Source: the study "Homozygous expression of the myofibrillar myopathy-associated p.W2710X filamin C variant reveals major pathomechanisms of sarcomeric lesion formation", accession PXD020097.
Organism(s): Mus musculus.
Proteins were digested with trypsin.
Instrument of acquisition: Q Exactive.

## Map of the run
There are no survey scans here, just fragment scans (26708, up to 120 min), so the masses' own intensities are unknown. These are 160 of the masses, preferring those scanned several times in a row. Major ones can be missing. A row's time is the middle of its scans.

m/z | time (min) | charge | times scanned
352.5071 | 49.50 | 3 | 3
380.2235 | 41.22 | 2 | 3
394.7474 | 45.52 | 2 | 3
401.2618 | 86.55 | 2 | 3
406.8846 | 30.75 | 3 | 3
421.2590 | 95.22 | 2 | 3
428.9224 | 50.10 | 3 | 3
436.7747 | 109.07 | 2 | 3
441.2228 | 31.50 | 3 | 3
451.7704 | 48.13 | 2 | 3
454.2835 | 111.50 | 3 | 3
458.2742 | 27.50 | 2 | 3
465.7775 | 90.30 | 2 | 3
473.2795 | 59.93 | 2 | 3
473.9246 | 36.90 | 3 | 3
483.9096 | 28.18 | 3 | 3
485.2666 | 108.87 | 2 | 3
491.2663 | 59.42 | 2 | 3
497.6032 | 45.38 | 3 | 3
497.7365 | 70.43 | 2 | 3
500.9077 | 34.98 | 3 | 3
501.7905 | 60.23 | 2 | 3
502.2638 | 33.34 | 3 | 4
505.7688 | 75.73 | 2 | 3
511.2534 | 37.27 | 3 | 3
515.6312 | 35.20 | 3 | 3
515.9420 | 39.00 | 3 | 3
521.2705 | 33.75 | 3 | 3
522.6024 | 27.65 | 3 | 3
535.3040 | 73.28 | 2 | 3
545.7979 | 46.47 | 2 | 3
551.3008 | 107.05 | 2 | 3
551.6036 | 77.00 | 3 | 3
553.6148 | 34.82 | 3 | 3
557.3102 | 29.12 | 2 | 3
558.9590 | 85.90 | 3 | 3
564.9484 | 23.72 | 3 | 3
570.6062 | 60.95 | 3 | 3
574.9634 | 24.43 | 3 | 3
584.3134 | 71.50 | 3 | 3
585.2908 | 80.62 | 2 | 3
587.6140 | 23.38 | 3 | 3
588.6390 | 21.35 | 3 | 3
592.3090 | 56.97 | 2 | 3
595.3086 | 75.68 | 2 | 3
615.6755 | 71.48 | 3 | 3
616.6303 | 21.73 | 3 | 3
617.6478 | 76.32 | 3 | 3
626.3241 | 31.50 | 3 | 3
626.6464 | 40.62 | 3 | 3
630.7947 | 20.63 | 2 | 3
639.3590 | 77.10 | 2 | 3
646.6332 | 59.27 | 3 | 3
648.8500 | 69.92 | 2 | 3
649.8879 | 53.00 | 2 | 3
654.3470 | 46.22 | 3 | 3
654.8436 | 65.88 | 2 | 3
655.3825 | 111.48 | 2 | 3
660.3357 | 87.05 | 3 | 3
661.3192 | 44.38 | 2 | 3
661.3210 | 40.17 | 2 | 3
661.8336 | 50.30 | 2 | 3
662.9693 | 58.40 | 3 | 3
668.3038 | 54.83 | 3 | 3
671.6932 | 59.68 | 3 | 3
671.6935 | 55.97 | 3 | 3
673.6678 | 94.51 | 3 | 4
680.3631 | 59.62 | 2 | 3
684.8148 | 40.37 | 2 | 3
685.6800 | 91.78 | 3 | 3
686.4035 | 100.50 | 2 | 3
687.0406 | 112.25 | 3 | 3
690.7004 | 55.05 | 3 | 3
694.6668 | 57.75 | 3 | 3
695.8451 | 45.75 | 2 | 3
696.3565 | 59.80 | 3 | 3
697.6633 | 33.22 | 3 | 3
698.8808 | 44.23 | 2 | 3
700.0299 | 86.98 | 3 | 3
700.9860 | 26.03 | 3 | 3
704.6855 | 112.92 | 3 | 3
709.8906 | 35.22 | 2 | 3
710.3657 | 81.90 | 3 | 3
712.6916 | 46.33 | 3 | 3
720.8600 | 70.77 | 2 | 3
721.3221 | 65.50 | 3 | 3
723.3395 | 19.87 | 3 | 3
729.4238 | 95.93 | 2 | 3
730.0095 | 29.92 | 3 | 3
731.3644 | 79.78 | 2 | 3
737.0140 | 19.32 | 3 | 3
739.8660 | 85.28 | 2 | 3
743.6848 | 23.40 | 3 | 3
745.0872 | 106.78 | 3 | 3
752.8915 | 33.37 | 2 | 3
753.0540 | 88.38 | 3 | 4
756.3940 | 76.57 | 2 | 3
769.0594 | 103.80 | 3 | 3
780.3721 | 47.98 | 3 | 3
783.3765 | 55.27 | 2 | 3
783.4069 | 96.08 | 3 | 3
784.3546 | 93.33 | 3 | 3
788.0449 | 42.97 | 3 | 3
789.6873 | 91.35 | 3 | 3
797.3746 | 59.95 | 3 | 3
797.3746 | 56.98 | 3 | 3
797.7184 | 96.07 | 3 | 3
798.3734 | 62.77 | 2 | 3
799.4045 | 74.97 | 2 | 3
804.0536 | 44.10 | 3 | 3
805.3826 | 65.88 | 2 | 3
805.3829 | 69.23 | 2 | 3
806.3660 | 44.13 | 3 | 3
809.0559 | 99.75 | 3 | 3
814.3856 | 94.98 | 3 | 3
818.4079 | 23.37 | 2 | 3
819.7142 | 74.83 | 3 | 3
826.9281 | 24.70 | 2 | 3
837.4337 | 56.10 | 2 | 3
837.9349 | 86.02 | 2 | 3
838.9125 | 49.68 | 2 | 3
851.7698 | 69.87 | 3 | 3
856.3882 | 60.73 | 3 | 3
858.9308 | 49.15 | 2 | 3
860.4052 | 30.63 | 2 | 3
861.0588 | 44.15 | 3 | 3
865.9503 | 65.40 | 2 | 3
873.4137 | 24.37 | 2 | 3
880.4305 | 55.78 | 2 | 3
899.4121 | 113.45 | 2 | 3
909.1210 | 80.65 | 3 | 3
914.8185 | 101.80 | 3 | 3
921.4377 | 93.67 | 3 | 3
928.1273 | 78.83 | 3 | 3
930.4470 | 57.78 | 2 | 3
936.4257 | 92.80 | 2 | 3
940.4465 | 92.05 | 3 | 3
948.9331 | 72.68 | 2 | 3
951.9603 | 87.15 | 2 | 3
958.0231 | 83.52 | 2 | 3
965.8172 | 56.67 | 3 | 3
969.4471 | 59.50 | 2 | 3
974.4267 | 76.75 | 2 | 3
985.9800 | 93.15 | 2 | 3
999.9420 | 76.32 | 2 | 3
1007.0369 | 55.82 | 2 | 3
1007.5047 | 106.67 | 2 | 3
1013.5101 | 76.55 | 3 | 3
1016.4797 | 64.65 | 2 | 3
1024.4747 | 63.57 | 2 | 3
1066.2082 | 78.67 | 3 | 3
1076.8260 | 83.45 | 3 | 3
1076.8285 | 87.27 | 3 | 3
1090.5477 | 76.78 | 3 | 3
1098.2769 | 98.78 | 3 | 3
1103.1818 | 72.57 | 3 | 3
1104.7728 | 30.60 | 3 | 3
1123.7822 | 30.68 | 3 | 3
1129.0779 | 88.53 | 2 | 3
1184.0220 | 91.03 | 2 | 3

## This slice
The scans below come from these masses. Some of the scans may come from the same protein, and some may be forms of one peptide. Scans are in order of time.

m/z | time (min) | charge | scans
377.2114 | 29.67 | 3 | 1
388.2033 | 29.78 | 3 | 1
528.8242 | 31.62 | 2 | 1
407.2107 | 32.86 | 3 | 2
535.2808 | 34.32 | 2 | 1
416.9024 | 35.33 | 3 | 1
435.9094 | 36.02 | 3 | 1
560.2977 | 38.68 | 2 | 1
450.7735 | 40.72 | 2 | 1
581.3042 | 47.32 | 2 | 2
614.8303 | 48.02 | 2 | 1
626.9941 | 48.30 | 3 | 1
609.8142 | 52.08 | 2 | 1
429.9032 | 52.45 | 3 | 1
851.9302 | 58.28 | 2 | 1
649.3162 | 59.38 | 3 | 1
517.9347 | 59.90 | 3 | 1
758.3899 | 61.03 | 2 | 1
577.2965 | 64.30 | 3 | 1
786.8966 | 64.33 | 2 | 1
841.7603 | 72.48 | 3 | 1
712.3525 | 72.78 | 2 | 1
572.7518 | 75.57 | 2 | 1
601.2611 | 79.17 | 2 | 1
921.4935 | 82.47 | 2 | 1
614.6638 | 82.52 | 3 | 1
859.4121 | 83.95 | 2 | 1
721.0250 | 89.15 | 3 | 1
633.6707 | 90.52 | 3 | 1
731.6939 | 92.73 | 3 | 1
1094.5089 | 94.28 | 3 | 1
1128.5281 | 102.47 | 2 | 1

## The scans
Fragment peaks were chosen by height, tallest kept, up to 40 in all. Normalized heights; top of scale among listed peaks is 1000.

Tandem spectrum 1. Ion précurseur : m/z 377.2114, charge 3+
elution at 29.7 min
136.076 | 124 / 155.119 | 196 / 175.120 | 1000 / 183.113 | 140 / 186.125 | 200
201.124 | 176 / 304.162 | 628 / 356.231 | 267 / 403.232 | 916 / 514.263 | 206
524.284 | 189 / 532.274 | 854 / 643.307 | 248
Top candidate: QAALTLEVER
P(correct): 90%
Assignments: [(175.12, "y1"), (304.16, "y2"), (403.23, "y3"), (514.26, "y4-H2O"), (532.27, "y4")]

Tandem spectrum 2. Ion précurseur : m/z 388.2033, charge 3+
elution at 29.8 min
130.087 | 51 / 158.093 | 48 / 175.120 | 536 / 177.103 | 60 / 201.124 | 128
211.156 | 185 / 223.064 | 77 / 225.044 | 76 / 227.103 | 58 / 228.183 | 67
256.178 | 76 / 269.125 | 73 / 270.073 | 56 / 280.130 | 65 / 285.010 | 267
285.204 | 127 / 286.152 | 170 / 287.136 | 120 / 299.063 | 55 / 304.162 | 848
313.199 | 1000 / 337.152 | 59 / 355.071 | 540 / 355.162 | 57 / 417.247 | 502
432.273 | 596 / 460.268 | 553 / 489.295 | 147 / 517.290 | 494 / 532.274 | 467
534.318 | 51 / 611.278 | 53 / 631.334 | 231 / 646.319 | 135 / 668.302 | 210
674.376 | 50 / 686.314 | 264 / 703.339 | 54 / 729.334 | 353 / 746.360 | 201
Top candidate: RVGFGNDLER
P(correct): 99%
Assignments: [(158.09, "y1-NH3"), (175.12, "y1"), (228.18, "a2"), (256.18, "b2"), (285.20, "a3"), (286.15, "y2-H2O"), (287.14, "y2-NH3"), (304.16, "y2"), (313.20, "b3"), (417.25, "y3"), (432.27, "a4"), (460.27, "b4"), (489.30, "a5"), (517.29, "b5"), (532.27, "y4"), (631.33, "b6"), (646.32, "y5"), (686.31, "y6-NH3"), (703.34, "y6"), (729.33, "b7-NH3"), (746.36, "b7")]

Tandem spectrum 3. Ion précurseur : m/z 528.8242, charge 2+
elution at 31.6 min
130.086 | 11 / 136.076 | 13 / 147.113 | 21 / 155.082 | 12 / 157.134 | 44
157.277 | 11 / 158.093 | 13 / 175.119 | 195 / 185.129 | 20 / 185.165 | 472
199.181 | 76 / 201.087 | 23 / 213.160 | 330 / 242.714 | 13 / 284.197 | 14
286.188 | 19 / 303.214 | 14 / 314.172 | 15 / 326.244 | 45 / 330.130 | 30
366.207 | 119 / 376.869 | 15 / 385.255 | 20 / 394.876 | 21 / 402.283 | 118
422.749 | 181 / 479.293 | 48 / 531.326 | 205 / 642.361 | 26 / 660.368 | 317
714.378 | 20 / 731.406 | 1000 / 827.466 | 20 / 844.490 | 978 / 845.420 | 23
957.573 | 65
Top candidate: VLIAEEVKR
P(correct): 99%
Assignments: [(157.13, "int IA-CO"), (158.09, "y1-NH3"), (175.12, "y1"), (185.13, "int IA"), (185.17, "a2"), (201.09, "int AE"), (213.16, "b2"), (286.19, "y2-NH3"), (303.21, "y2"), (314.17, "int IAE"), (326.24, "b3"), (330.13, "int AEE"), (366.21, "y6²⁺"), (385.26, "y3-NH3"), (402.28, "y3"), (422.75, "y7²⁺"), (479.29, "y8²⁺"), (531.33, "y4"), (642.36, "y5-H2O"), (660.37, "y5"), (714.38, "y6-NH3"), (731.41, "y6"), (827.47, "y7-NH3"), (844.49, "y7"), (957.57, "y8")]

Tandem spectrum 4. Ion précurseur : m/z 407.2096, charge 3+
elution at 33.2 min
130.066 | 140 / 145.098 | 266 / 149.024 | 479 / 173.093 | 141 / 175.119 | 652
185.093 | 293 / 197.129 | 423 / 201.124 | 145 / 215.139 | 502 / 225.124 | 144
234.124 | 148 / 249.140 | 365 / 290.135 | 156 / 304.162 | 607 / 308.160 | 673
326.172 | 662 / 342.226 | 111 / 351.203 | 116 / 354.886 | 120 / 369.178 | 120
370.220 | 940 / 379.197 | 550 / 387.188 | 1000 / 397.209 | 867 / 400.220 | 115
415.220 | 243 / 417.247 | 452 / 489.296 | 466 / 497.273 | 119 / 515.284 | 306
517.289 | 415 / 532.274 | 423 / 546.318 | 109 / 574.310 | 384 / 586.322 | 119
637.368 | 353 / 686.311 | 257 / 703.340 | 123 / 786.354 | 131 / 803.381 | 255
Relative to scan 2, the neutral mass is about 57.02 Da heavier. Recurring here: that scan's y1, y2, y3, y4 and y6. Moved by the same mass: scan 2's b3 to 370.22, b4 to 517.29, b5 to 574.31, b7 to 803.38.
Top candidate: [Carbamidomethyl]-RVGFGNDLER
P(correct): 70%
Assignments: [(175.12, "y1"), (304.16, "y2"), (342.23, "a3"), (370.22, "b3"), (400.22, "y3-NH3"), (417.25, "y3"), (489.30, "a4"), (517.29, "b4"), (532.27, "y4"), (546.32, "a5"), (574.31, "b5"), (686.31, "y6-NH3"), (703.34, "y6"), (786.35, "b7-NH3"), (803.38, "b7")]

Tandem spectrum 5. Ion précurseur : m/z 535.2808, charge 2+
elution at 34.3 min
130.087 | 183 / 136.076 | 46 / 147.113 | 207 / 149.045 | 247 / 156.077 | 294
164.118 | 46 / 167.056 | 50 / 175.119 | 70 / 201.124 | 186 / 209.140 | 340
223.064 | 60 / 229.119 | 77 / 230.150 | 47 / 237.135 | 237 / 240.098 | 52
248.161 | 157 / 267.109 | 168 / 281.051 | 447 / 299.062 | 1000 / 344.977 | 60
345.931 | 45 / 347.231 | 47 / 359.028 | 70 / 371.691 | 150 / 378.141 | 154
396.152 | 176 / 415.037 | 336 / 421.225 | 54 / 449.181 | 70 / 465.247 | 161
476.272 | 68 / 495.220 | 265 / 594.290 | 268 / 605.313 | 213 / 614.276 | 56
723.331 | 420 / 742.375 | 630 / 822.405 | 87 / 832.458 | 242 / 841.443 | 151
Top candidate: [Formyl]-SIVHEEVTK
P(correct): 85%
Assignments: [(130.09, "y1-NH3"), (147.11, "y1"), (201.12, "a2"), (209.14, "int VH-CO"), (229.12, "b2"), (230.15, "y2-H2O"), (237.14, "int VH"), (248.16, "y2"), (267.11, "int HE"), (347.23, "y3"), (371.69, "y6²⁺"), (378.14, "int HEE-H2O"), (396.15, "int HEE"), (421.23, "y7²⁺"), (465.25, "b4"), (476.27, "y4"), (495.22, "int VHEE"), (594.29, "b5"), (605.31, "y5"), (723.33, "b6"), (742.38, "y6"), (822.41, "b7"), (841.44, "y7")]

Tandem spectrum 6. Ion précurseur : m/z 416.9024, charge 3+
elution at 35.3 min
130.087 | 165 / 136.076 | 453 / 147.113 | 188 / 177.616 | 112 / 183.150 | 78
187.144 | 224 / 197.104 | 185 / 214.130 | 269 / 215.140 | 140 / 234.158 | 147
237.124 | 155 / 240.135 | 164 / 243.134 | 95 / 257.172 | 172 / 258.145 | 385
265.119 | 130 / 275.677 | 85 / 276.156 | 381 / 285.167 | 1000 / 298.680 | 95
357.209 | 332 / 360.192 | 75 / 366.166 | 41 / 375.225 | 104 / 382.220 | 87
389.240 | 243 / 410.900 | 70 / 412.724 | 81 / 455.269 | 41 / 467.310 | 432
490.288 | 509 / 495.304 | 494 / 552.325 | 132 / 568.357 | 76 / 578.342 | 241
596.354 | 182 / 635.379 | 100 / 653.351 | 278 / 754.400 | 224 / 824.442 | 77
Top candidate: GRAPLTYTLEK
P(correct): 99%
Assignments: [(130.09, "y1-NH3"), (136.08, "immonium Y"), (147.11, "y1"), (187.14, "int LT-CO"), (197.10, "b2-NH3"), (214.13, "b2"), (215.14, "int LT"), (237.12, "int TY-CO"), (243.13, "int LE"), (257.17, "a3"), (258.15, "y2-H2O"), (265.12, "int TY"), (276.16, "y2"), (285.17, "b3"), (298.68, "b6²⁺"), (366.17, "int TYT"), (382.22, "b4"), (389.24, "y3"), (410.90, "prec-H2O³⁺"), (467.31, "a5"), (490.29, "y4"), (495.30, "b5"), (568.36, "a6"), (578.34, "b6-H2O"), (596.35, "b6"), (653.35, "y5"), (754.40, "y6")]

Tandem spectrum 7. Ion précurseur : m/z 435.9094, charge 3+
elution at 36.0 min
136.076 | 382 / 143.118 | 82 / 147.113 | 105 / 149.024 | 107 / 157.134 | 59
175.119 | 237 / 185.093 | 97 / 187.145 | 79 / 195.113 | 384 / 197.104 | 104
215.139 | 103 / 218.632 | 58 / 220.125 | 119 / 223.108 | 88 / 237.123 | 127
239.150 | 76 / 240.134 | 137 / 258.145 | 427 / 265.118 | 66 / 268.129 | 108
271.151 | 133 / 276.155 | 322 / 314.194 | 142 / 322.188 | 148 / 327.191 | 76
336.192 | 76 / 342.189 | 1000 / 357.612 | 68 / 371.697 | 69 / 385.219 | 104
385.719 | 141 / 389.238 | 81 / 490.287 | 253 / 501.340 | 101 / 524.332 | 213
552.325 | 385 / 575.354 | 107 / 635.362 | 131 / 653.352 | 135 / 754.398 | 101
Compared with scan 6, the neutral mass is about 57.02 Da heavier. Recurring here: that scan's y1, y2, y3, y4, y5 and y6. Shifted by that mass, divided by the ion's charge: scan 6's b2 to 271.15, b3 to 342.19, b5 to 552.33, b6²⁺ to 327.19.
Top candidate: [Carbamidomethyl]-GRAPLTYTLEK
P(correct): 70%
Assignments: [(136.08, "immonium Y"), (147.11, "y1"), (187.15, "int LT-CO"), (215.14, "int LT"), (220.13, "b4²⁺"), (237.12, "int TY-CO"), (258.15, "y2-H2O"), (265.12, "int TY"), (271.15, "b2"), (276.16, "y2"), (314.19, "a3"), (327.19, "b6²⁺"), (342.19, "b3"), (389.24, "y3"), (490.29, "y4"), (524.33, "a5"), (552.33, "b5"), (635.36, "b6-H2O"), (653.35, "y5"), (754.40, "y6")]

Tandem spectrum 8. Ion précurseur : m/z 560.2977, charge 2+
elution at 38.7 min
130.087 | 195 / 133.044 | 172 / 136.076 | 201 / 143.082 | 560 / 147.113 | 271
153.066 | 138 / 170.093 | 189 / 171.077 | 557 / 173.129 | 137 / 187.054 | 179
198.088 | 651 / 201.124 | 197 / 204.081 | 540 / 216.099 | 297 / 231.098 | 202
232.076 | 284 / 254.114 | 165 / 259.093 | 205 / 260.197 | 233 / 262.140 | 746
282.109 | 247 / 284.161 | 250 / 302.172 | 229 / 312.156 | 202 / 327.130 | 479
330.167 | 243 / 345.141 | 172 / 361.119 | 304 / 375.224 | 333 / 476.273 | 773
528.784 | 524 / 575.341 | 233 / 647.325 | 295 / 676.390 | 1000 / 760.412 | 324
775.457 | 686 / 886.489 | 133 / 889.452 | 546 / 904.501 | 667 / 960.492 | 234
Top candidate: [Carbamidomethyl]-GTEVTVTIDK
P(correct): 70%
Assignments: [(130.09, "y1-NH3"), (147.11, "y1"), (173.13, "int VT-CO"), (198.09, "b2-H2O"), (201.12, "int VT"), (216.10, "b2"), (231.10, "int TE"), (262.14, "y2"), (284.16, "int TVT-H2O"), (302.17, "int TVT"), (312.16, "int TEV-H2O"), (327.13, "b3-H2O"), (330.17, "int TEV"), (345.14, "b3"), (375.22, "y3"), (476.27, "y4"), (575.34, "y5"), (676.39, "y6"), (775.46, "y7"), (886.49, "y8-H2O"), (904.50, "y8")]

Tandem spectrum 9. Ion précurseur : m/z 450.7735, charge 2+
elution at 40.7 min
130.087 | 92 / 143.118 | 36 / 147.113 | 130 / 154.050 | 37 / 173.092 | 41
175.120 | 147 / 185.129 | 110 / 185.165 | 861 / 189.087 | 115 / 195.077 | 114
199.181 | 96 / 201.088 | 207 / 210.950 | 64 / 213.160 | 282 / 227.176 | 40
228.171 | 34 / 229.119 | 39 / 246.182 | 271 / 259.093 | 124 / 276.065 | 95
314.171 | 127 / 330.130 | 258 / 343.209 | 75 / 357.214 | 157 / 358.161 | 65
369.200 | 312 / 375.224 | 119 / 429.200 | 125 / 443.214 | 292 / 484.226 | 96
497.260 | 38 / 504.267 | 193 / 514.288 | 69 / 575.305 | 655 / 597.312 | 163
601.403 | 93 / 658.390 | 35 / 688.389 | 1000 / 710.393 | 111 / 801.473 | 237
Compared with scan 3, the neutral mass is about 156.10 Da lighter. Shared peaks include that scan's b2. Shifted by that mass: that scan's y2 to 147.11 (y1 here), y3 to 246.18 (y2 here), y4 to 375.22 (y3 here), y5 to 504.27 (y4 here), y6 to 575.31 (y5 here).
Top candidate: VLIAEEVK
P(correct): 99%
Assignments: [(130.09, "y1-NH3"), (147.11, "y1"), (173.09, "int AE-CO"), (185.13, "int IA"), (185.17, "a2"), (199.18, "int LI-CO"), (201.09, "int AE"), (213.16, "b2"), (227.18, "int LI"), (228.17, "y2-H2O"), (229.12, "int EV"), (246.18, "y2"), (259.09, "int EE"), (314.17, "int IAE"), (330.13, "int AEE"), (357.21, "y3-H2O"), (358.16, "int EEV"), (375.22, "y3"), (429.20, "int AEEV"), (443.21, "int IAEE"), (504.27, "y4"), (575.31, "y5"), (688.39, "y6"), (801.47, "y7")]

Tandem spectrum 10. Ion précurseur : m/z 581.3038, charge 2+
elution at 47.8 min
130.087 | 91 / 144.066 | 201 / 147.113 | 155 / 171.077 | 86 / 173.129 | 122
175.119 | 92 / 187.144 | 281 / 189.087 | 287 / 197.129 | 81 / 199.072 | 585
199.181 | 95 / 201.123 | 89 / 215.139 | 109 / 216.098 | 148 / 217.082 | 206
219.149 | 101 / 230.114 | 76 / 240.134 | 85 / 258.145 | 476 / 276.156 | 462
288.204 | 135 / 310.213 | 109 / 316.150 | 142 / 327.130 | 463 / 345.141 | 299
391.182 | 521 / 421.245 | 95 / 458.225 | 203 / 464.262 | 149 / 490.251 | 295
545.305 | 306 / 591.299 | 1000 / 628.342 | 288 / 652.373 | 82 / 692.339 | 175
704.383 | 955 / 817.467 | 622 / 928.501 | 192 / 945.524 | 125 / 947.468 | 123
Top candidate: DTQLITVDEK
P(correct): 99%
Assignments: [(130.09, "y1-NH3"), (147.11, "y1"), (173.13, "int TV-CO"), (187.14, "int IT-CO"), (189.09, "a2"), (197.13, "int IT-H2O"), (199.07, "b2-H2O"), (201.12, "int TV"), (215.14, "int IT"), (217.08, "b2"), (230.11, "int TQ"), (258.15, "y2-H2O"), (276.16, "y2"), (316.15, "int TVD"), (327.13, "b3-H2O"), (345.14, "b3"), (391.18, "y3"), (458.23, "b4"), (464.26, "y8-H2O²⁺"), (490.25, "y4"), (591.30, "y5"), (704.38, "y6"), (817.47, "y7"), (928.50, "y8-NH3"), (945.52, "y8")]

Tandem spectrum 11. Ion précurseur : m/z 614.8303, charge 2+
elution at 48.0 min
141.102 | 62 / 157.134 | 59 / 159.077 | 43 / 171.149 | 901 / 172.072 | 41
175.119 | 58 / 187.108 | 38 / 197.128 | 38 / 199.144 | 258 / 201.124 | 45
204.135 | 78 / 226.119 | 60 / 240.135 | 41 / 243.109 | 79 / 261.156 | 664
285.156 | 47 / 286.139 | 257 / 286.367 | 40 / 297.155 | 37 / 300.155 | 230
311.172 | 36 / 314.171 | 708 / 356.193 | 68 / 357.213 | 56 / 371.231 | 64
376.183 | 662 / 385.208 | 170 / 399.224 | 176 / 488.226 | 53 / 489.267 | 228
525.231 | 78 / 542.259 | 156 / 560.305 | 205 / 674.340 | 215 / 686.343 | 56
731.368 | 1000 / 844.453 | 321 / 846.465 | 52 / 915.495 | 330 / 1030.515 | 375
Top candidate: VVDALGNAIDGK[Carbamidomethyl]
P(correct): 75%
Assignments: [(171.15, "a2"), (172.07, "int GN"), (187.11, "y1-NH3"), (199.14, "b2"), (204.14, "y1"), (243.11, "int GNA"), (261.16, "y2"), (285.16, "int LGN"), (286.14, "int VDA"), (300.16, "int DAL"), (314.17, "b3"), (356.19, "int ALGN"), (357.21, "a4"), (376.18, "y3"), (385.21, "b4"), (399.22, "int VDAL"), (489.27, "y4"), (560.31, "y5"), (731.37, "y7"), (844.45, "y8"), (915.50, "y9"), (1030.52, "y10")]

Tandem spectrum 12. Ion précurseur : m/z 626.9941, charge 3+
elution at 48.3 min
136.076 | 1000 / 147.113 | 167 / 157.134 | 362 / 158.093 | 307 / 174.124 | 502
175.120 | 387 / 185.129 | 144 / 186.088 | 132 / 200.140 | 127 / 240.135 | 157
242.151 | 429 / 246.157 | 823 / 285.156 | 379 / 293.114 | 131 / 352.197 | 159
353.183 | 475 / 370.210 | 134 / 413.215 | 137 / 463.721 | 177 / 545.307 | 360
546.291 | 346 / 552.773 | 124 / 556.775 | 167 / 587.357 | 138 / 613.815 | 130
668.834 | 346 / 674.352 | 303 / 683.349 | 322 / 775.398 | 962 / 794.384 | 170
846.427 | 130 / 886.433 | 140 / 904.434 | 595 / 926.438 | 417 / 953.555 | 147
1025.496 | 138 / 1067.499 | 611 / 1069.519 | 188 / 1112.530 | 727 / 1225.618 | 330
Top candidate: [Carbamidomethyl]-VQQLQISVDQHGDNLK
P(correct): 70%
Assignments: [(147.11, "y1"), (285.16, "b2"), (370.21, "int QQL"), (413.22, "b3"), (463.72, "y8²⁺"), (546.29, "y5"), (556.78, "y10²⁺"), (668.83, "y12-NH3²⁺"), (683.35, "y6"), (794.38, "y7-NH3"), (926.44, "y8"), (953.56, "b8"), (1025.50, "y9"), (1112.53, "y10"), (1225.62, "y11")]

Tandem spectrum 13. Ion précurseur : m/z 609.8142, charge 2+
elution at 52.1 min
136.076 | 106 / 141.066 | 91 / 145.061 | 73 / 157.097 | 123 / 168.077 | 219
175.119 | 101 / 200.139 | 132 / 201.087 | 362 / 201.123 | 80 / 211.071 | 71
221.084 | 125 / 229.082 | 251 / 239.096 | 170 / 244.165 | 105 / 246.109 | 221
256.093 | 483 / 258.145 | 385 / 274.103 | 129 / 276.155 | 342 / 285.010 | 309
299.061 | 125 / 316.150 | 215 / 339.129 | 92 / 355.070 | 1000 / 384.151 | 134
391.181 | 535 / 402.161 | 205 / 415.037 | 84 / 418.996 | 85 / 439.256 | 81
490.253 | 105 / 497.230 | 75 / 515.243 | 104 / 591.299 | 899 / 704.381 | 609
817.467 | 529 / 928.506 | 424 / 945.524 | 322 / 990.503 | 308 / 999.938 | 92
Against scan 10, the neutral mass is about 57.02 Da heavier. Shared peaks include scan 10's y2, y3, y4, y5, y6, y7 and y8. Moved by the same mass: that scan's b2 to 274.10, b3 to 402.16, b4 to 515.24.
Top candidate: [Carbamidomethyl]-DTQLITVDEK
P(correct): 60%
Other possibilities: D[Carbamidomethyl]TQLITVDEK - 10%
Same sequence; the site is what is uncertain.
Assignments under the best match: [(145.06, "a1"), (201.12, "int TV"), (246.11, "a2"), (256.09, "b2-H2O"), (258.15, "y2-H2O"), (274.10, "b2"), (276.16, "y2"), (316.15, "int TVD"), (384.15, "b3-H2O"), (391.18, "y3"), (402.16, "b3"), (490.25, "y4"), (497.23, "b4-H2O"), (515.24, "b4"), (591.30, "y5"), (704.38, "y6"), (817.47, "y7"), (928.51, "y8-NH3"), (945.52, "y8")]

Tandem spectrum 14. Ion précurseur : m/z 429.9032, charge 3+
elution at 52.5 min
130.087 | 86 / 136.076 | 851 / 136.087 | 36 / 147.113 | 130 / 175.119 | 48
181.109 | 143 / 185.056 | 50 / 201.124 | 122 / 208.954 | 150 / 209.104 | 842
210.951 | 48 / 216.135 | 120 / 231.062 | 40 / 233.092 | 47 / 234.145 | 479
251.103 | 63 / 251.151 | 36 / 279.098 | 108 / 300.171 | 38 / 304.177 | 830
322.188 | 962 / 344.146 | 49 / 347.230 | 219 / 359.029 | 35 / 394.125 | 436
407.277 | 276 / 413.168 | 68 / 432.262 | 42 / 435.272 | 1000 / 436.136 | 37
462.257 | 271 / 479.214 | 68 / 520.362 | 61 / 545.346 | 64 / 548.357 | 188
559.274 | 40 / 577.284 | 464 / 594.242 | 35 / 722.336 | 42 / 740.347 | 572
Top candidate: HALIIYDDLSK
P(correct): 99%
Assignments: [(130.09, "y1-NH3"), (136.08, "immonium Y"), (147.11, "y1"), (181.11, "a2"), (201.12, "int LS"), (209.10, "b2"), (216.14, "y2-H2O"), (231.06, "int DD"), (234.15, "y2"), (251.10, "int YD-CO"), (279.10, "int YD"), (304.18, "b3-H2O"), (322.19, "b3"), (344.15, "int DDL"), (347.23, "y3"), (394.13, "int YDD"), (407.28, "a4"), (435.27, "b4"), (462.26, "y4"), (520.36, "a5"), (548.36, "b5"), (559.27, "y5-H2O"), (577.28, "y5"), (722.34, "y6-H2O"), (740.35, "y6")]

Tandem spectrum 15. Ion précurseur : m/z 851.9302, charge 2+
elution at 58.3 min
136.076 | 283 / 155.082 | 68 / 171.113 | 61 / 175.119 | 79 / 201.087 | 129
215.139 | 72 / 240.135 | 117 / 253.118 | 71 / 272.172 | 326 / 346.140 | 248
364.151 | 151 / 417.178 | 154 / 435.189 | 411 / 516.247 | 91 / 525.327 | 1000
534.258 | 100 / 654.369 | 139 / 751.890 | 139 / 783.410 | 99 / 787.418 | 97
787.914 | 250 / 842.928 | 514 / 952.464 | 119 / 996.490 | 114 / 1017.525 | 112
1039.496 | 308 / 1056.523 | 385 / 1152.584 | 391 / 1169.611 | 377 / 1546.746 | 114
Top candidate: EAYAVLSWEEPRPR
P(correct): 99%
Assignments: [(136.08, "immonium Y"), (171.11, "int AV"), (175.12, "y1"), (201.09, "b2"), (272.17, "y2"), (346.14, "b3-H2O"), (364.15, "b3"), (417.18, "b4-H2O"), (435.19, "b4"), (516.25, "b5-H2O"), (525.33, "y4"), (534.26, "b5"), (654.37, "y5"), (751.89, "y12²⁺"), (783.41, "y6"), (787.42, "y13²⁺"), (842.93, "prec-H2O²⁺"), (952.46, "y7-NH3"), (1039.50, "y8-NH3"), (1056.52, "y8"), (1152.58, "y9-NH3"), (1169.61, "y9")]

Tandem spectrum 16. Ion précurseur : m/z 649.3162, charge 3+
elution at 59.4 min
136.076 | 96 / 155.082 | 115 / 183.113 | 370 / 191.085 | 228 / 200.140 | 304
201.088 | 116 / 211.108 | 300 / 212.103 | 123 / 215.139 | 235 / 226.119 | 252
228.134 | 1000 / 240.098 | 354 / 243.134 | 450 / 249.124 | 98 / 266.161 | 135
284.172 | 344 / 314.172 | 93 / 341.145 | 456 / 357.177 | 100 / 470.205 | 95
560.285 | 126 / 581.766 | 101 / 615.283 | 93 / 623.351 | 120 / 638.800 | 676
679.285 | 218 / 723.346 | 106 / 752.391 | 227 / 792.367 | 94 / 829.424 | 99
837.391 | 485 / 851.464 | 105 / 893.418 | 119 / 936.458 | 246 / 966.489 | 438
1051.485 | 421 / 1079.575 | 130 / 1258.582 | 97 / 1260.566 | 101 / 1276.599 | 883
Top candidate: INLEAEPQDVNYFEHK
P(correct): 99%
Assignments: [(136.08, "immonium Y"), (200.14, "a2"), (201.09, "int EA"), (211.11, "b2-NH3"), (215.14, "int LE-CO"), (226.12, "int PQ"), (228.13, "b2"), (243.13, "int LE"), (266.16, "y2-H2O"), (284.17, "y2"), (314.17, "int LEA"), (341.15, "int PQD"), (357.18, "int NLE"), (560.29, "y4"), (581.77, "y9-NH3²⁺"), (638.80, "y10²⁺"), (723.35, "y5"), (837.39, "y6"), (936.46, "y7"), (1051.49, "y8"), (1258.58, "y10-H2O"), (1276.60, "y10")]
Looks chimeric with: M[Oxidation]ALDVEIATYR, 2+, precursor 649.33. Ions: y5 623.35, y6 752.39, y7 851.46, y8 966.49, y9 1079.58

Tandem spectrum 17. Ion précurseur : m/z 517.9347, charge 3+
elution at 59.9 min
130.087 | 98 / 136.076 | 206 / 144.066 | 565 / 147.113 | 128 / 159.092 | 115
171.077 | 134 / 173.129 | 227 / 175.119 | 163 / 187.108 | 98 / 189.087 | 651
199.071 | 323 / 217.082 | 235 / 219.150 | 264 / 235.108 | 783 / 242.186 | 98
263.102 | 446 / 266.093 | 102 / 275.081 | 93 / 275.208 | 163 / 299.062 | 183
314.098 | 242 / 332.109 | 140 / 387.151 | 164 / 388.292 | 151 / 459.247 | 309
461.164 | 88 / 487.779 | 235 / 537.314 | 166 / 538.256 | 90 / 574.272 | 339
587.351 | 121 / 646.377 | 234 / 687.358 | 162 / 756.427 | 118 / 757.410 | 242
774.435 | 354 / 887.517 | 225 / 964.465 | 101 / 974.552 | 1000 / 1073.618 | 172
Top candidate: DTDFVSLQEELKK
P(correct): 99%
Assignments: [(130.09, "y1-NH3"), (147.11, "y1"), (187.11, "int VS"), (189.09, "a2"), (199.07, "b2-H2O"), (217.08, "b2"), (235.11, "int DF-CO"), (242.19, "int LK"), (263.10, "int DF"), (275.21, "y2"), (314.10, "b3-H2O"), (332.11, "b3"), (387.15, "int QEE"), (388.29, "y3"), (461.16, "b4-H2O"), (487.78, "y8²⁺"), (537.31, "y9²⁺"), (646.38, "y5"), (756.43, "y6-H2O"), (757.41, "y6-NH3"), (774.44, "y6"), (887.52, "y7"), (974.55, "y8"), (1073.62, "y9")]
Looks chimeric with: NC[Carbamidomethyl]WQNYLDFHR, 3+, precursor 518.23. Ions: y1 175.12, b2 275.08, y3 459.25, y4 574.27, y5 687.36, y7 964.47

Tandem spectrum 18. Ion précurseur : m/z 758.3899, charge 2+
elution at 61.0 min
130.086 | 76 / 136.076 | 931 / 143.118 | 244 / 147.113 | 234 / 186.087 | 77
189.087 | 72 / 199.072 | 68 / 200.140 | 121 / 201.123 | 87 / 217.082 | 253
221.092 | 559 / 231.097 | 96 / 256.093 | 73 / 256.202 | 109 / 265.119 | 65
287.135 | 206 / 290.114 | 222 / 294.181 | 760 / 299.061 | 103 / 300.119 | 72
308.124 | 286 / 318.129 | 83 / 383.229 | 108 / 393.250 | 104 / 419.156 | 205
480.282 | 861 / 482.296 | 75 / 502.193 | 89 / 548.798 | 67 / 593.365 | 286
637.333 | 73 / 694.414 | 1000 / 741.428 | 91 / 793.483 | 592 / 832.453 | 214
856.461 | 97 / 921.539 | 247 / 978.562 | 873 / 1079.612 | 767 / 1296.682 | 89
Top candidate: YGSETGQVTISVFK
P(correct): 99%
Assignments: [(130.09, "y1-NH3"), (136.08, "immonium Y"), (147.11, "y1"), (186.09, "int GQ"), (189.09, "int SE-CO"), (199.07, "int SE-H2O"), (201.12, "int VT"), (217.08, "int SE"), (221.09, "b2"), (231.10, "int ET"), (287.14, "int TGQ"), (290.11, "b3-H2O"), (294.18, "y2"), (300.12, "int SET-H2O"), (308.12, "b3"), (318.13, "int SET"), (393.25, "y3"), (419.16, "b4-H2O"), (480.28, "y4"), (593.37, "y5"), (694.41, "y6"), (793.48, "y7"), (921.54, "y8"), (978.56, "y9"), (1079.61, "y10")]

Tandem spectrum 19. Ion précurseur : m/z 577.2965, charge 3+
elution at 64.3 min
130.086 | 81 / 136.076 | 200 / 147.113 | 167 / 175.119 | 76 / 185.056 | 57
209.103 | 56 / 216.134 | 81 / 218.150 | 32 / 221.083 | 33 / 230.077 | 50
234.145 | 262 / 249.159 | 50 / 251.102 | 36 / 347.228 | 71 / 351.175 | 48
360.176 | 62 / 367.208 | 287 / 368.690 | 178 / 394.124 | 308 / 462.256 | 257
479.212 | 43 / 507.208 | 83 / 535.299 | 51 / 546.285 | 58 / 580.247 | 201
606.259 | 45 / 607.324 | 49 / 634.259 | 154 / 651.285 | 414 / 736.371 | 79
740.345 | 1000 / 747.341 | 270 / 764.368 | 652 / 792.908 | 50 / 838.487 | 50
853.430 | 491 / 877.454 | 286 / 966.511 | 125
Relative to scan 14, the neutral mass is about 442.18 Da heavier. The peaks in common include that scan's y1, y2, y3, y4 and y6. Shifted by that mass: that scan's b2 to 651.29 (b6 here), b3 to 764.37 (b7 here), b4 to 877.45 (b8 here).
Top candidate: DNGK[Formyl]HALIIYDDLSK
P(correct): 80%
Other possibilities: [Formyl]-DNGKHALIIYDDLSK - 10%
Same sequence; the site is what is uncertain.
Assignments under the best match: [(130.09, "y1-NH3"), (136.08, "immonium Y"), (147.11, "y1"), (209.10, "int HA"), (216.13, "y2-H2O"), (230.08, "b2"), (234.15, "y2"), (347.23, "y3"), (351.18, "int GK[Formyl]H"), (394.12, "int YDD"), (462.26, "y4"), (507.21, "int IYDD"), (580.25, "b5"), (634.26, "b6-NH3"), (651.29, "b6"), (736.37, "a7"), (740.35, "y6"), (747.34, "b7-NH3"), (764.37, "b7"), (853.43, "y7"), (877.45, "b8"), (966.51, "y8")]

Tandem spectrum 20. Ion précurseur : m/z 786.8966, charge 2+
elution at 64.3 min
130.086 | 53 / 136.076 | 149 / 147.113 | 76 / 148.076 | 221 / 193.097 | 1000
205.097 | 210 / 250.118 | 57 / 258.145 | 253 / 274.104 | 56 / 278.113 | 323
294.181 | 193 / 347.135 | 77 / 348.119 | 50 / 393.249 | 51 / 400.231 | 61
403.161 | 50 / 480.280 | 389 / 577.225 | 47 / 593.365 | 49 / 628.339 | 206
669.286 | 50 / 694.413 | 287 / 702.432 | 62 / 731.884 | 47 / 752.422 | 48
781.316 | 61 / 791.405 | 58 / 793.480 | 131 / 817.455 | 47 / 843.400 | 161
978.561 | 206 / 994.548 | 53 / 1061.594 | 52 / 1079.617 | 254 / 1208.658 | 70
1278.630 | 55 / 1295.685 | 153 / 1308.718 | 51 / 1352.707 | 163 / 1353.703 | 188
Relative to scan 18, this peptide measures about 57.01 Da heavier. The peaks in common include scan 18's y2, y3, y4, y5, y6, y7, y9 and y10. Shifted by that mass: that scan's b2 to 278.11.
Top candidate: [Carbamidomethyl]-YGSETGQVTISVFK
P(correct): 80%
Assignments: [(130.09, "y1-NH3"), (136.08, "immonium Y"), (147.11, "y1"), (193.10, "a1"), (250.12, "a2"), (274.10, "int GSE"), (278.11, "b2"), (294.18, "y2"), (347.14, "b3-H2O"), (393.25, "y3"), (480.28, "y4"), (577.23, "b5-H2O"), (593.37, "y5"), (694.41, "y6"), (793.48, "y7"), (978.56, "y9"), (1061.59, "y10-H2O"), (1079.62, "y10"), (1208.66, "y11"), (1295.69, "y12"), (1352.71, "y13"), (1353.70, "y13+i")]

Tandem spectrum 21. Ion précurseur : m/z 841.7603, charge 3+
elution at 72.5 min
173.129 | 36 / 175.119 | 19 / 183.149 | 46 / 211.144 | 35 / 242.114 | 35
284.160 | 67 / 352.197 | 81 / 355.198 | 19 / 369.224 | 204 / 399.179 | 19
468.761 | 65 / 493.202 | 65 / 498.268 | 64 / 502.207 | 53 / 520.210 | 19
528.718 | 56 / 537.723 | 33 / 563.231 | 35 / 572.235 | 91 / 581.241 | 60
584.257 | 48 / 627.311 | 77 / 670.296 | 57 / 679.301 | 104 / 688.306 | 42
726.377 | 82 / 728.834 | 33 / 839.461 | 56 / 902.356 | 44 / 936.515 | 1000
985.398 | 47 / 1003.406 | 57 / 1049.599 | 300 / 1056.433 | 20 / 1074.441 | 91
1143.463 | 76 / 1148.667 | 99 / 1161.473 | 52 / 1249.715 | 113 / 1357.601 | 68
Top candidate: NFHGQC[Carbamidomethyl]SATASLTVLPLVEEPPR
P(correct): 99%
Assignments: [(175.12, "y1"), (183.15, "int LP-CO"), (211.14, "int LP"), (352.20, "y3-NH3"), (369.22, "y3"), (399.18, "b3"), (468.76, "y8²⁺"), (493.20, "b9-H2O²⁺"), (498.27, "y4"), (502.21, "b9²⁺"), (528.72, "b10-H2O²⁺"), (537.72, "b10²⁺"), (572.24, "b11-H2O²⁺"), (581.24, "b11²⁺"), (584.26, "b5"), (627.31, "y5"), (679.30, "b13-H2O²⁺"), (688.31, "b13²⁺"), (726.38, "y6"), (728.83, "b14-H2O²⁺"), (839.46, "y7"), (902.36, "b8"), (936.52, "y8"), (985.40, "b9-H2O"), (1003.41, "b9"), (1049.60, "y9"), (1056.43, "b10-H2O"), (1074.44, "b10"), (1143.46, "b11-H2O"), (1148.67, "y10"), (1161.47, "b11"), (1249.72, "y11"), (1357.60, "b13-H2O")]

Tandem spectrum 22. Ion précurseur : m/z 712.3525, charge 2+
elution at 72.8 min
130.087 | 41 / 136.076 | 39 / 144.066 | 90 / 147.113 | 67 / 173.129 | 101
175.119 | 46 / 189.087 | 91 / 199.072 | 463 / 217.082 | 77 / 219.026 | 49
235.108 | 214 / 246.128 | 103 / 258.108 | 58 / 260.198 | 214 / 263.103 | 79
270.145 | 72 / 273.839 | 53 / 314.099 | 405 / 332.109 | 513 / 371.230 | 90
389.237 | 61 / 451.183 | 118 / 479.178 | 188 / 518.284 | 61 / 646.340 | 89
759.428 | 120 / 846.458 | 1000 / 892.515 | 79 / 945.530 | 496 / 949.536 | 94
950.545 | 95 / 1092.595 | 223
Relative to scan 17, the neutral mass is about 128.09 Da lighter. Shared peaks include that scan's b2, b3 and y1. Moved by the same mass: that scan's y3 to 260.20 (y2 here), y5 to 518.28 (y4 here), y6 to 646.34 (y5 here), y7 to 759.43 (y6 here), y8 to 846.46 (y7 here).
Top candidate: DTDFVSLQEELK
P(correct): 99%
Assignments: [(130.09, "y1-NH3"), (147.11, "y1"), (189.09, "a2"), (199.07, "b2-H2O"), (217.08, "b2"), (235.11, "int DF-CO"), (258.11, "int QE"), (260.20, "y2"), (263.10, "int DF"), (314.10, "b3-H2O"), (332.11, "b3"), (371.23, "y3-H2O"), (389.24, "y3"), (451.18, "a4"), (479.18, "b4"), (518.28, "y4"), (646.34, "y5"), (759.43, "y6"), (846.46, "y7"), (945.53, "y8"), (1092.60, "y9")]

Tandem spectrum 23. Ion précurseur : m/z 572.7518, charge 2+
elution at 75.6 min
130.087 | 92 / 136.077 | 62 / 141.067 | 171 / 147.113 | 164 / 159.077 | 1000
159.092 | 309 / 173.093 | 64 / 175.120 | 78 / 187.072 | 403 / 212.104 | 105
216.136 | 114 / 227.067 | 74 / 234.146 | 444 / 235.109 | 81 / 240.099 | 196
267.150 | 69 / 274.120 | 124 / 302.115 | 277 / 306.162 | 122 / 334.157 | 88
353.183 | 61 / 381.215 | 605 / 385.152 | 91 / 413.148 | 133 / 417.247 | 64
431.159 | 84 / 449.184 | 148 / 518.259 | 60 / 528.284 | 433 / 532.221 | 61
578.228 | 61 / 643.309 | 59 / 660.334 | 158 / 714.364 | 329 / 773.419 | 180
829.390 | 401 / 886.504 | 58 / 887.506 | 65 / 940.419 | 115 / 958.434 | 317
Top candidate: DAEDWFFSK
P(correct): 99%
Assignments: [(130.09, "y1-NH3"), (147.11, "y1"), (159.08, "a2"), (159.09, "immonium W"), (187.07, "b2"), (216.14, "y2-H2O"), (234.15, "y2"), (235.11, "int FS"), (274.12, "int DW-CO"), (302.12, "int DW"), (306.16, "int WF-CO"), (334.16, "int WF"), (381.22, "y3"), (413.15, "int EDW-H2O"), (431.16, "int EDW"), (449.18, "int DWF"), (528.28, "y4"), (578.23, "int EDWF"), (714.36, "y5"), (829.39, "y6"), (940.42, "y7-H2O"), (958.43, "y7")]

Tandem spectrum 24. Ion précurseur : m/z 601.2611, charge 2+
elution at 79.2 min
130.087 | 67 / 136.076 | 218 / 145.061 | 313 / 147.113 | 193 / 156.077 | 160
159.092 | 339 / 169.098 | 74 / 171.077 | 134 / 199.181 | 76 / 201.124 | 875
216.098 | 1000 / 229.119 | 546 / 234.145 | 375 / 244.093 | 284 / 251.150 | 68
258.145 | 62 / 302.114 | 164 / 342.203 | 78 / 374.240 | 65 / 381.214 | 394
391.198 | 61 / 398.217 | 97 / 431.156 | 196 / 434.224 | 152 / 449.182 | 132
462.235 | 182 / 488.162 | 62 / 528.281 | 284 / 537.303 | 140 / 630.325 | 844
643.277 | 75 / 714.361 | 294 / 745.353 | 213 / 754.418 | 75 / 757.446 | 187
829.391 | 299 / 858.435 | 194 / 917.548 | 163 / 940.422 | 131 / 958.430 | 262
Against scan 23, this peptide measures about 57.02 Da heavier. Recurring here: scan 23's y1, y2, y3, y4, y5, y6 and y7. Moved by the same mass: scan 23's b2 to 244.09.
Top candidate: [Carbamidomethyl]-DAEDWFFSK
P(correct): 65%
Other possibilities: D[Carbamidomethyl]AEDWFFSK - 5%
Same sequence; the site is what is uncertain.
Assignments under the best match: [(130.09, "y1-NH3"), (145.06, "a1"), (147.11, "y1"), (159.09, "immonium W"), (216.10, "a2"), (234.15, "y2"), (244.09, "b2"), (302.11, "int DW"), (381.21, "y3"), (431.16, "int EDW"), (449.18, "int DWF"), (488.16, "b4"), (528.28, "y4"), (714.36, "y5"), (829.39, "y6"), (940.42, "y7-H2O"), (958.43, "y7")]

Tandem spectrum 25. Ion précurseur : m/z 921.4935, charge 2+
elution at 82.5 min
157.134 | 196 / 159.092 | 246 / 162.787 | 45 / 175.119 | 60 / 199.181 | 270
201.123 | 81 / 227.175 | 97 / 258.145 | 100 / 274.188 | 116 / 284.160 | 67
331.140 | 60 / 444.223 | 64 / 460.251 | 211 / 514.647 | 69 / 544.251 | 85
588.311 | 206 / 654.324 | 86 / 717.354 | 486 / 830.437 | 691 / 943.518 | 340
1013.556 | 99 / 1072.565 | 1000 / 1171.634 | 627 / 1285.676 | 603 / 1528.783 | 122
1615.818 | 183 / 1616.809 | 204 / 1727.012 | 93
Top candidate: LISGWNVEILEQGEVR
P(correct): 99%
Assignments: [(159.09, "immonium W"), (175.12, "y1"), (199.18, "a2"), (201.12, "int IS"), (227.18, "b2"), (258.15, "int ISG"), (274.19, "y2"), (331.14, "int SGW"), (444.22, "int ISGW"), (460.25, "y4"), (588.31, "y5"), (654.32, "b6-NH3"), (717.35, "y6"), (830.44, "y7"), (943.52, "y8"), (1072.57, "y9"), (1171.63, "y10"), (1285.68, "y11"), (1528.78, "y13"), (1615.82, "y14"), (1616.81, "y14+i")]

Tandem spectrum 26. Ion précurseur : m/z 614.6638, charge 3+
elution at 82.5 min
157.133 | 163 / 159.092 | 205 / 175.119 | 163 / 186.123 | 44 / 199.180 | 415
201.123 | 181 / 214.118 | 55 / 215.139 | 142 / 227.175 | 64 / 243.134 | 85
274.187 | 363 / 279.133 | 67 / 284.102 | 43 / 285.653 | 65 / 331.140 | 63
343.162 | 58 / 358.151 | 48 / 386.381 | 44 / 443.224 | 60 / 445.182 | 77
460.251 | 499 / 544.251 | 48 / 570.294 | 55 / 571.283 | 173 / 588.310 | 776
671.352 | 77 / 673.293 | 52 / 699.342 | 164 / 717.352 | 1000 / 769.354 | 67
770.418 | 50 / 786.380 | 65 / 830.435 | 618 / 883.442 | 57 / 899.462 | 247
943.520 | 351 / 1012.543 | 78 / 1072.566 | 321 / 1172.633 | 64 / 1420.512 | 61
Same neutral mass as scan 25, at another charge and at about the same time. Recurring here: that scan's y1, y2, y4, y5, y6, y7, y8 and y9.
Top candidate: LISGWNVEILEQGEVR
P(correct): 99%
Assignments: [(159.09, "immonium W"), (175.12, "y1"), (186.12, "int NV-CO"), (199.18, "a2"), (201.12, "int IS"), (214.12, "int NV"), (215.14, "int EI-CO"), (227.18, "b2"), (243.13, "int EI"), (274.19, "y2"), (285.65, "y5-H2O²⁺"), (331.14, "int SGW"), (343.16, "int NVE"), (358.15, "int GWN"), (443.22, "y4-NH3"), (445.18, "int SGWN"), (460.25, "y4"), (570.29, "y5-H2O"), (571.28, "y5-NH3"), (588.31, "y5"), (671.35, "b6"), (699.34, "y6-H2O"), (717.35, "y6"), (770.42, "b7"), (830.44, "y7"), (899.46, "b8"), (943.52, "y8"), (1012.54, "b9"), (1072.57, "y9")]

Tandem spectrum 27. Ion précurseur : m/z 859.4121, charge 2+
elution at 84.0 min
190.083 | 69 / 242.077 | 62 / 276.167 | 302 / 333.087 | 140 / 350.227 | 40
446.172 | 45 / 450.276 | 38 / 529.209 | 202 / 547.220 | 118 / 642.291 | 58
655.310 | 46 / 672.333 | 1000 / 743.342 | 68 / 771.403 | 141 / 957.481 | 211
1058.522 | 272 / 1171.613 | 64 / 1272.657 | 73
Top candidate: [Carbamidomethyl]-DC[Carbamidomethyl]LTLTWVPPSDTR
P(correct): 85%
Assignments: [(276.17, "y2"), (333.09, "b2"), (446.17, "b3"), (529.21, "b4-H2O"), (547.22, "b4"), (642.29, "b5-H2O"), (655.31, "y6-NH3"), (672.33, "y6"), (743.34, "b6-H2O"), (771.40, "y7"), (957.48, "y8"), (1058.52, "y9"), (1171.61, "y10"), (1272.66, "y11")]

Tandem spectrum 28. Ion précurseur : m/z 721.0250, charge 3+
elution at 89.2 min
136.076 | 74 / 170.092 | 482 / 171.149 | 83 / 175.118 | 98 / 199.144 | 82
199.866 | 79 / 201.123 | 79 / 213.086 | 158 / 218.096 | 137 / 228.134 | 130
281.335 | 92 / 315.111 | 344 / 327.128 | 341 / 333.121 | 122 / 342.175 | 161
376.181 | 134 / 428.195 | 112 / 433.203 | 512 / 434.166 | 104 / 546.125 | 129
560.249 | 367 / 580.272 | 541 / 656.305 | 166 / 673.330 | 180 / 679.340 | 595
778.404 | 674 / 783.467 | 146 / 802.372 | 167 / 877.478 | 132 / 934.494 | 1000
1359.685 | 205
Top candidate: [Carbamidomethyl]-GMSLNLEPDNVGVVVFGNDK
P(correct): 70%
Assignments: [(171.15, "int VV-CO"), (199.14, "int VV"), (201.12, "int SL"), (213.09, "int PD"), (218.10, "a2"), (228.13, "int LN"), (315.11, "b3-H2O"), (327.13, "int PDN"), (333.12, "b3"), (376.18, "y3"), (428.20, "b4-H2O"), (433.20, "y4"), (434.17, "int FGND"), (560.25, "b5"), (580.27, "y5"), (656.31, "b6-NH3"), (673.33, "b6"), (679.34, "y6"), (778.40, "y7"), (802.37, "b7"), (877.48, "y8"), (934.49, "y9"), (1359.69, "y13")]

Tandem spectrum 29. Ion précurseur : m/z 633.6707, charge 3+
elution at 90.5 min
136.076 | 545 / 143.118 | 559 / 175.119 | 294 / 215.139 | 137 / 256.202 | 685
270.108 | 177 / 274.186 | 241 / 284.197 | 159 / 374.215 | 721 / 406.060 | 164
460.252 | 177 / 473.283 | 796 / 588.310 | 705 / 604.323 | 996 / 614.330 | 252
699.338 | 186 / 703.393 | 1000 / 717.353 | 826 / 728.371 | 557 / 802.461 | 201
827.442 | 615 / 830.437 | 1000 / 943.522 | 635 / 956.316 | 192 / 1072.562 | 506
Against scan 25, this peptide measures about 57.02 Da heavier. Recurring here: that scan's y1, y2, y4, y5, y6, y7, y8 and y9. Moved by the same mass: that scan's b2 to 284.20.
Top candidate: [Carbamidomethyl]-LISGWNVEILEQGEVR
P(correct): 65%
Assignments: [(143.12, "a1"), (175.12, "y1"), (256.20, "a2"), (274.19, "y2"), (284.20, "b2"), (460.25, "y4"), (588.31, "y5"), (614.33, "b5"), (699.34, "y6-H2O"), (717.35, "y6"), (728.37, "b6"), (827.44, "b7"), (830.44, "y7"), (943.52, "y8"), (1072.56, "y9")]

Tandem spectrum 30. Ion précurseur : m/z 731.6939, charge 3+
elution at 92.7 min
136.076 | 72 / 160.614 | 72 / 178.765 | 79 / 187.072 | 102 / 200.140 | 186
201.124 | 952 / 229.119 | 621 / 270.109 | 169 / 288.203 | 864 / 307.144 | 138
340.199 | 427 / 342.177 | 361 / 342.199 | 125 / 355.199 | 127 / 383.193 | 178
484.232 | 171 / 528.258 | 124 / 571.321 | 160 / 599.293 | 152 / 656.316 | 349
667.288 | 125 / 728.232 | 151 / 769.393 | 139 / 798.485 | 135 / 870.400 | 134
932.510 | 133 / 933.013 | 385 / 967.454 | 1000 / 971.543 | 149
Top candidate: [Carbamidomethyl]-AVNWAGIGELSAPSSLFEC[Carbamidomethyl]K
P(correct): 40%
Assignments: [(200.14, "a2"), (307.14, "y2"), (342.18, "b3"), (484.23, "y8²⁺"), (528.26, "b4"), (599.29, "b5"), (656.32, "b6"), (769.39, "b7"), (870.40, "y7"), (967.45, "y8")]

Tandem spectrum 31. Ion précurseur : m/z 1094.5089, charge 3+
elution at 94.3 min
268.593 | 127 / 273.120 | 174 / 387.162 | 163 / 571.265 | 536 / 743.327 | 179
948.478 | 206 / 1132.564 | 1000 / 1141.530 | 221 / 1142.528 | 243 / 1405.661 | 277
Top candidate: [Carbamidomethyl]-SQNINEGQNVLFSC[Carbamidomethyl]EVSGEPSPEIEWFK
P(correct): 35%
Assignments: [(273.12, "b2"), (387.16, "b3"), (743.33, "b6"), (948.48, "y7"), (1132.56, "y9"), (1141.53, "b10"), (1142.53, "b10+i"), (1405.66, "y12")]

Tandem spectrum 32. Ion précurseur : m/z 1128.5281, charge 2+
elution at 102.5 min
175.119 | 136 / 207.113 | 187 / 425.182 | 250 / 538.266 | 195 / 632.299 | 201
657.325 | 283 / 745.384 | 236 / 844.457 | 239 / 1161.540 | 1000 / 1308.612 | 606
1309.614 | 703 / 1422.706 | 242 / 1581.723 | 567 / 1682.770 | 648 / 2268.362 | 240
Top candidate: EPFSLTC[Carbamidomethyl]LFSDDVLEAEQR
P(correct): 90%
Assignments: [(175.12, "y1"), (632.30, "y5"), (657.33, "b6-H2O"), (745.38, "y6"), (844.46, "y7"), (1161.54, "y10"), (1308.61, "y11"), (1309.61, "y11+i"), (1581.72, "y13"), (1682.77, "y14")]

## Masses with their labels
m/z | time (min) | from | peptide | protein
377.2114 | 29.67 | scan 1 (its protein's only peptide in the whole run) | QAALTLEVER | Tbc1d1 (rests on one peptide)
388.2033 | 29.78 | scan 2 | RVGFGNDLER | Myom3
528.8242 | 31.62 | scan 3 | VLIAEEVKR | Ttn
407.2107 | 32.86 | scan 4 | [Carbamidomethyl]-RVGFGNDLER (uncertain) | Myom3, if the peptide is right
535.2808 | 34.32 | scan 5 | [Formyl]-SIVHEEVTK | Ttn
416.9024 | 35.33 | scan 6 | GRAPLTYTLEK | Myom3
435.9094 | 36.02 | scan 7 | [Carbamidomethyl]-GRAPLTYTLEK (uncertain) | Myom3, if the peptide is right
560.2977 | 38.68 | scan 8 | [Carbamidomethyl]-GTEVTVTIDK (uncertain) | Myom3, if the peptide is right
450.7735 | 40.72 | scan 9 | VLIAEEVK | Ttn
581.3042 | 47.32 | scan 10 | DTQLITVDEK | Ndufs4
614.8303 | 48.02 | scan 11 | VVDALGNAIDGK[Carbamidomethyl] (uncertain) | Atp5f1a, if the peptide is right
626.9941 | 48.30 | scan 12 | [Carbamidomethyl]-VQQLQISVDQHGDNLK (uncertain) | -
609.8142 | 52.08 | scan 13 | [Carbamidomethyl]-DTQLITVDEK (uncertain) | Ndufs4, if the peptide is right
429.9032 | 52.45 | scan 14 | HALIIYDDLSK | Atp5f1a
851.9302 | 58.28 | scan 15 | EAYAVLSWEEPRPR | Myom3
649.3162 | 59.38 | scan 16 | INLEAEPQDVNYFEHK | Pdlim3
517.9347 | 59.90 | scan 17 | DTDFVSLQEELKK | Slmap
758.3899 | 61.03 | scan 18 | YGSETGQVTISVFK | Myom3
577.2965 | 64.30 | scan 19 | DNGK[Formyl]HALIIYDDLSK (site uncertain) | Atp5f1a
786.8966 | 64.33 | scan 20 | [Carbamidomethyl]-YGSETGQVTISVFK (uncertain) | Myom3, if the peptide is right
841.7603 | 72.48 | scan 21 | NFHGQC[Carbamidomethyl]SATASLTVLPLVEEPPR | Ttn
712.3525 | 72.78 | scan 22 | DTDFVSLQEELK | Slmap
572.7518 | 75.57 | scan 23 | DAEDWFFSK | Krt17 (or a close relative), a contaminant
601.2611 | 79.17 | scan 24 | [Carbamidomethyl]-DAEDWFFSK (uncertain) | Krt17 (or a close relative), a contaminant, if the peptide is right
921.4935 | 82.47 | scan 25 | LISGWNVEILEQGEVR | Myom3
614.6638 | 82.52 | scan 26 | LISGWNVEILEQGEVR | Myom3
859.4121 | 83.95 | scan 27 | [Carbamidomethyl]-DC[Carbamidomethyl]LTLTWVPPSDTR | Myom3
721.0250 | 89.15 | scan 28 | [Carbamidomethyl]-GMSLNLEPDNVGVVVFGNDK (uncertain) | Atp5f1a, if the peptide is right
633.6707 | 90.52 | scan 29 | [Carbamidomethyl]-LISGWNVEILEQGEVR (uncertain) | Myom3, if the peptide is right
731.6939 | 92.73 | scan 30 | [Carbamidomethyl]-AVNWAGIGELSAPSSLFEC[Carbamidomethyl]K (only a guess) | Myom3, if the peptide is right
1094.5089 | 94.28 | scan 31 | [Carbamidomethyl]-SQNINEGQNVLFSC[Carbamidomethyl]EVSGEPSPEIEWFK (only a guess) | Ttn, if the peptide is right
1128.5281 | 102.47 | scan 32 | EPFSLTC[Carbamidomethyl]LFSDDVLEAEQR | Myom3

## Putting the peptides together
- Scans 2, 6, 15, 18, 25, 26, 27 and 32: 7 peptides of Myomesin-3 (Myom3, A2ABU4). These scans cover residues 101-110, 286-304, 388-401, 515-539, 1010-1025 and 1415-1428 of its 1439 residues. Scans 4, 7, 8, 20, 29 and 30 may belong here too.
- Scans 3, 5, 9 and 21: 4 peptides of Titin (Ttn, A2ASS6). These scans cover residues 34791-34799, 34808-34816 and 34999-35021 of its 35213 residues. Scan 31 may belong here too.
- Scans 14 and 19: 2 peptides of ATP synthase F(1) complex subunit alpha, mitochondrial (Atp5f1a, Q03265). These scans cover residues 302-316 of its 553 residues. Scans 11 and 28 may belong here too.
- Scans 17 and 22: 2 peptides of Sarcolemmal membrane-associated protein (Slmap, Q3URD3). These scans cover residues 616-628 of its 845 residues.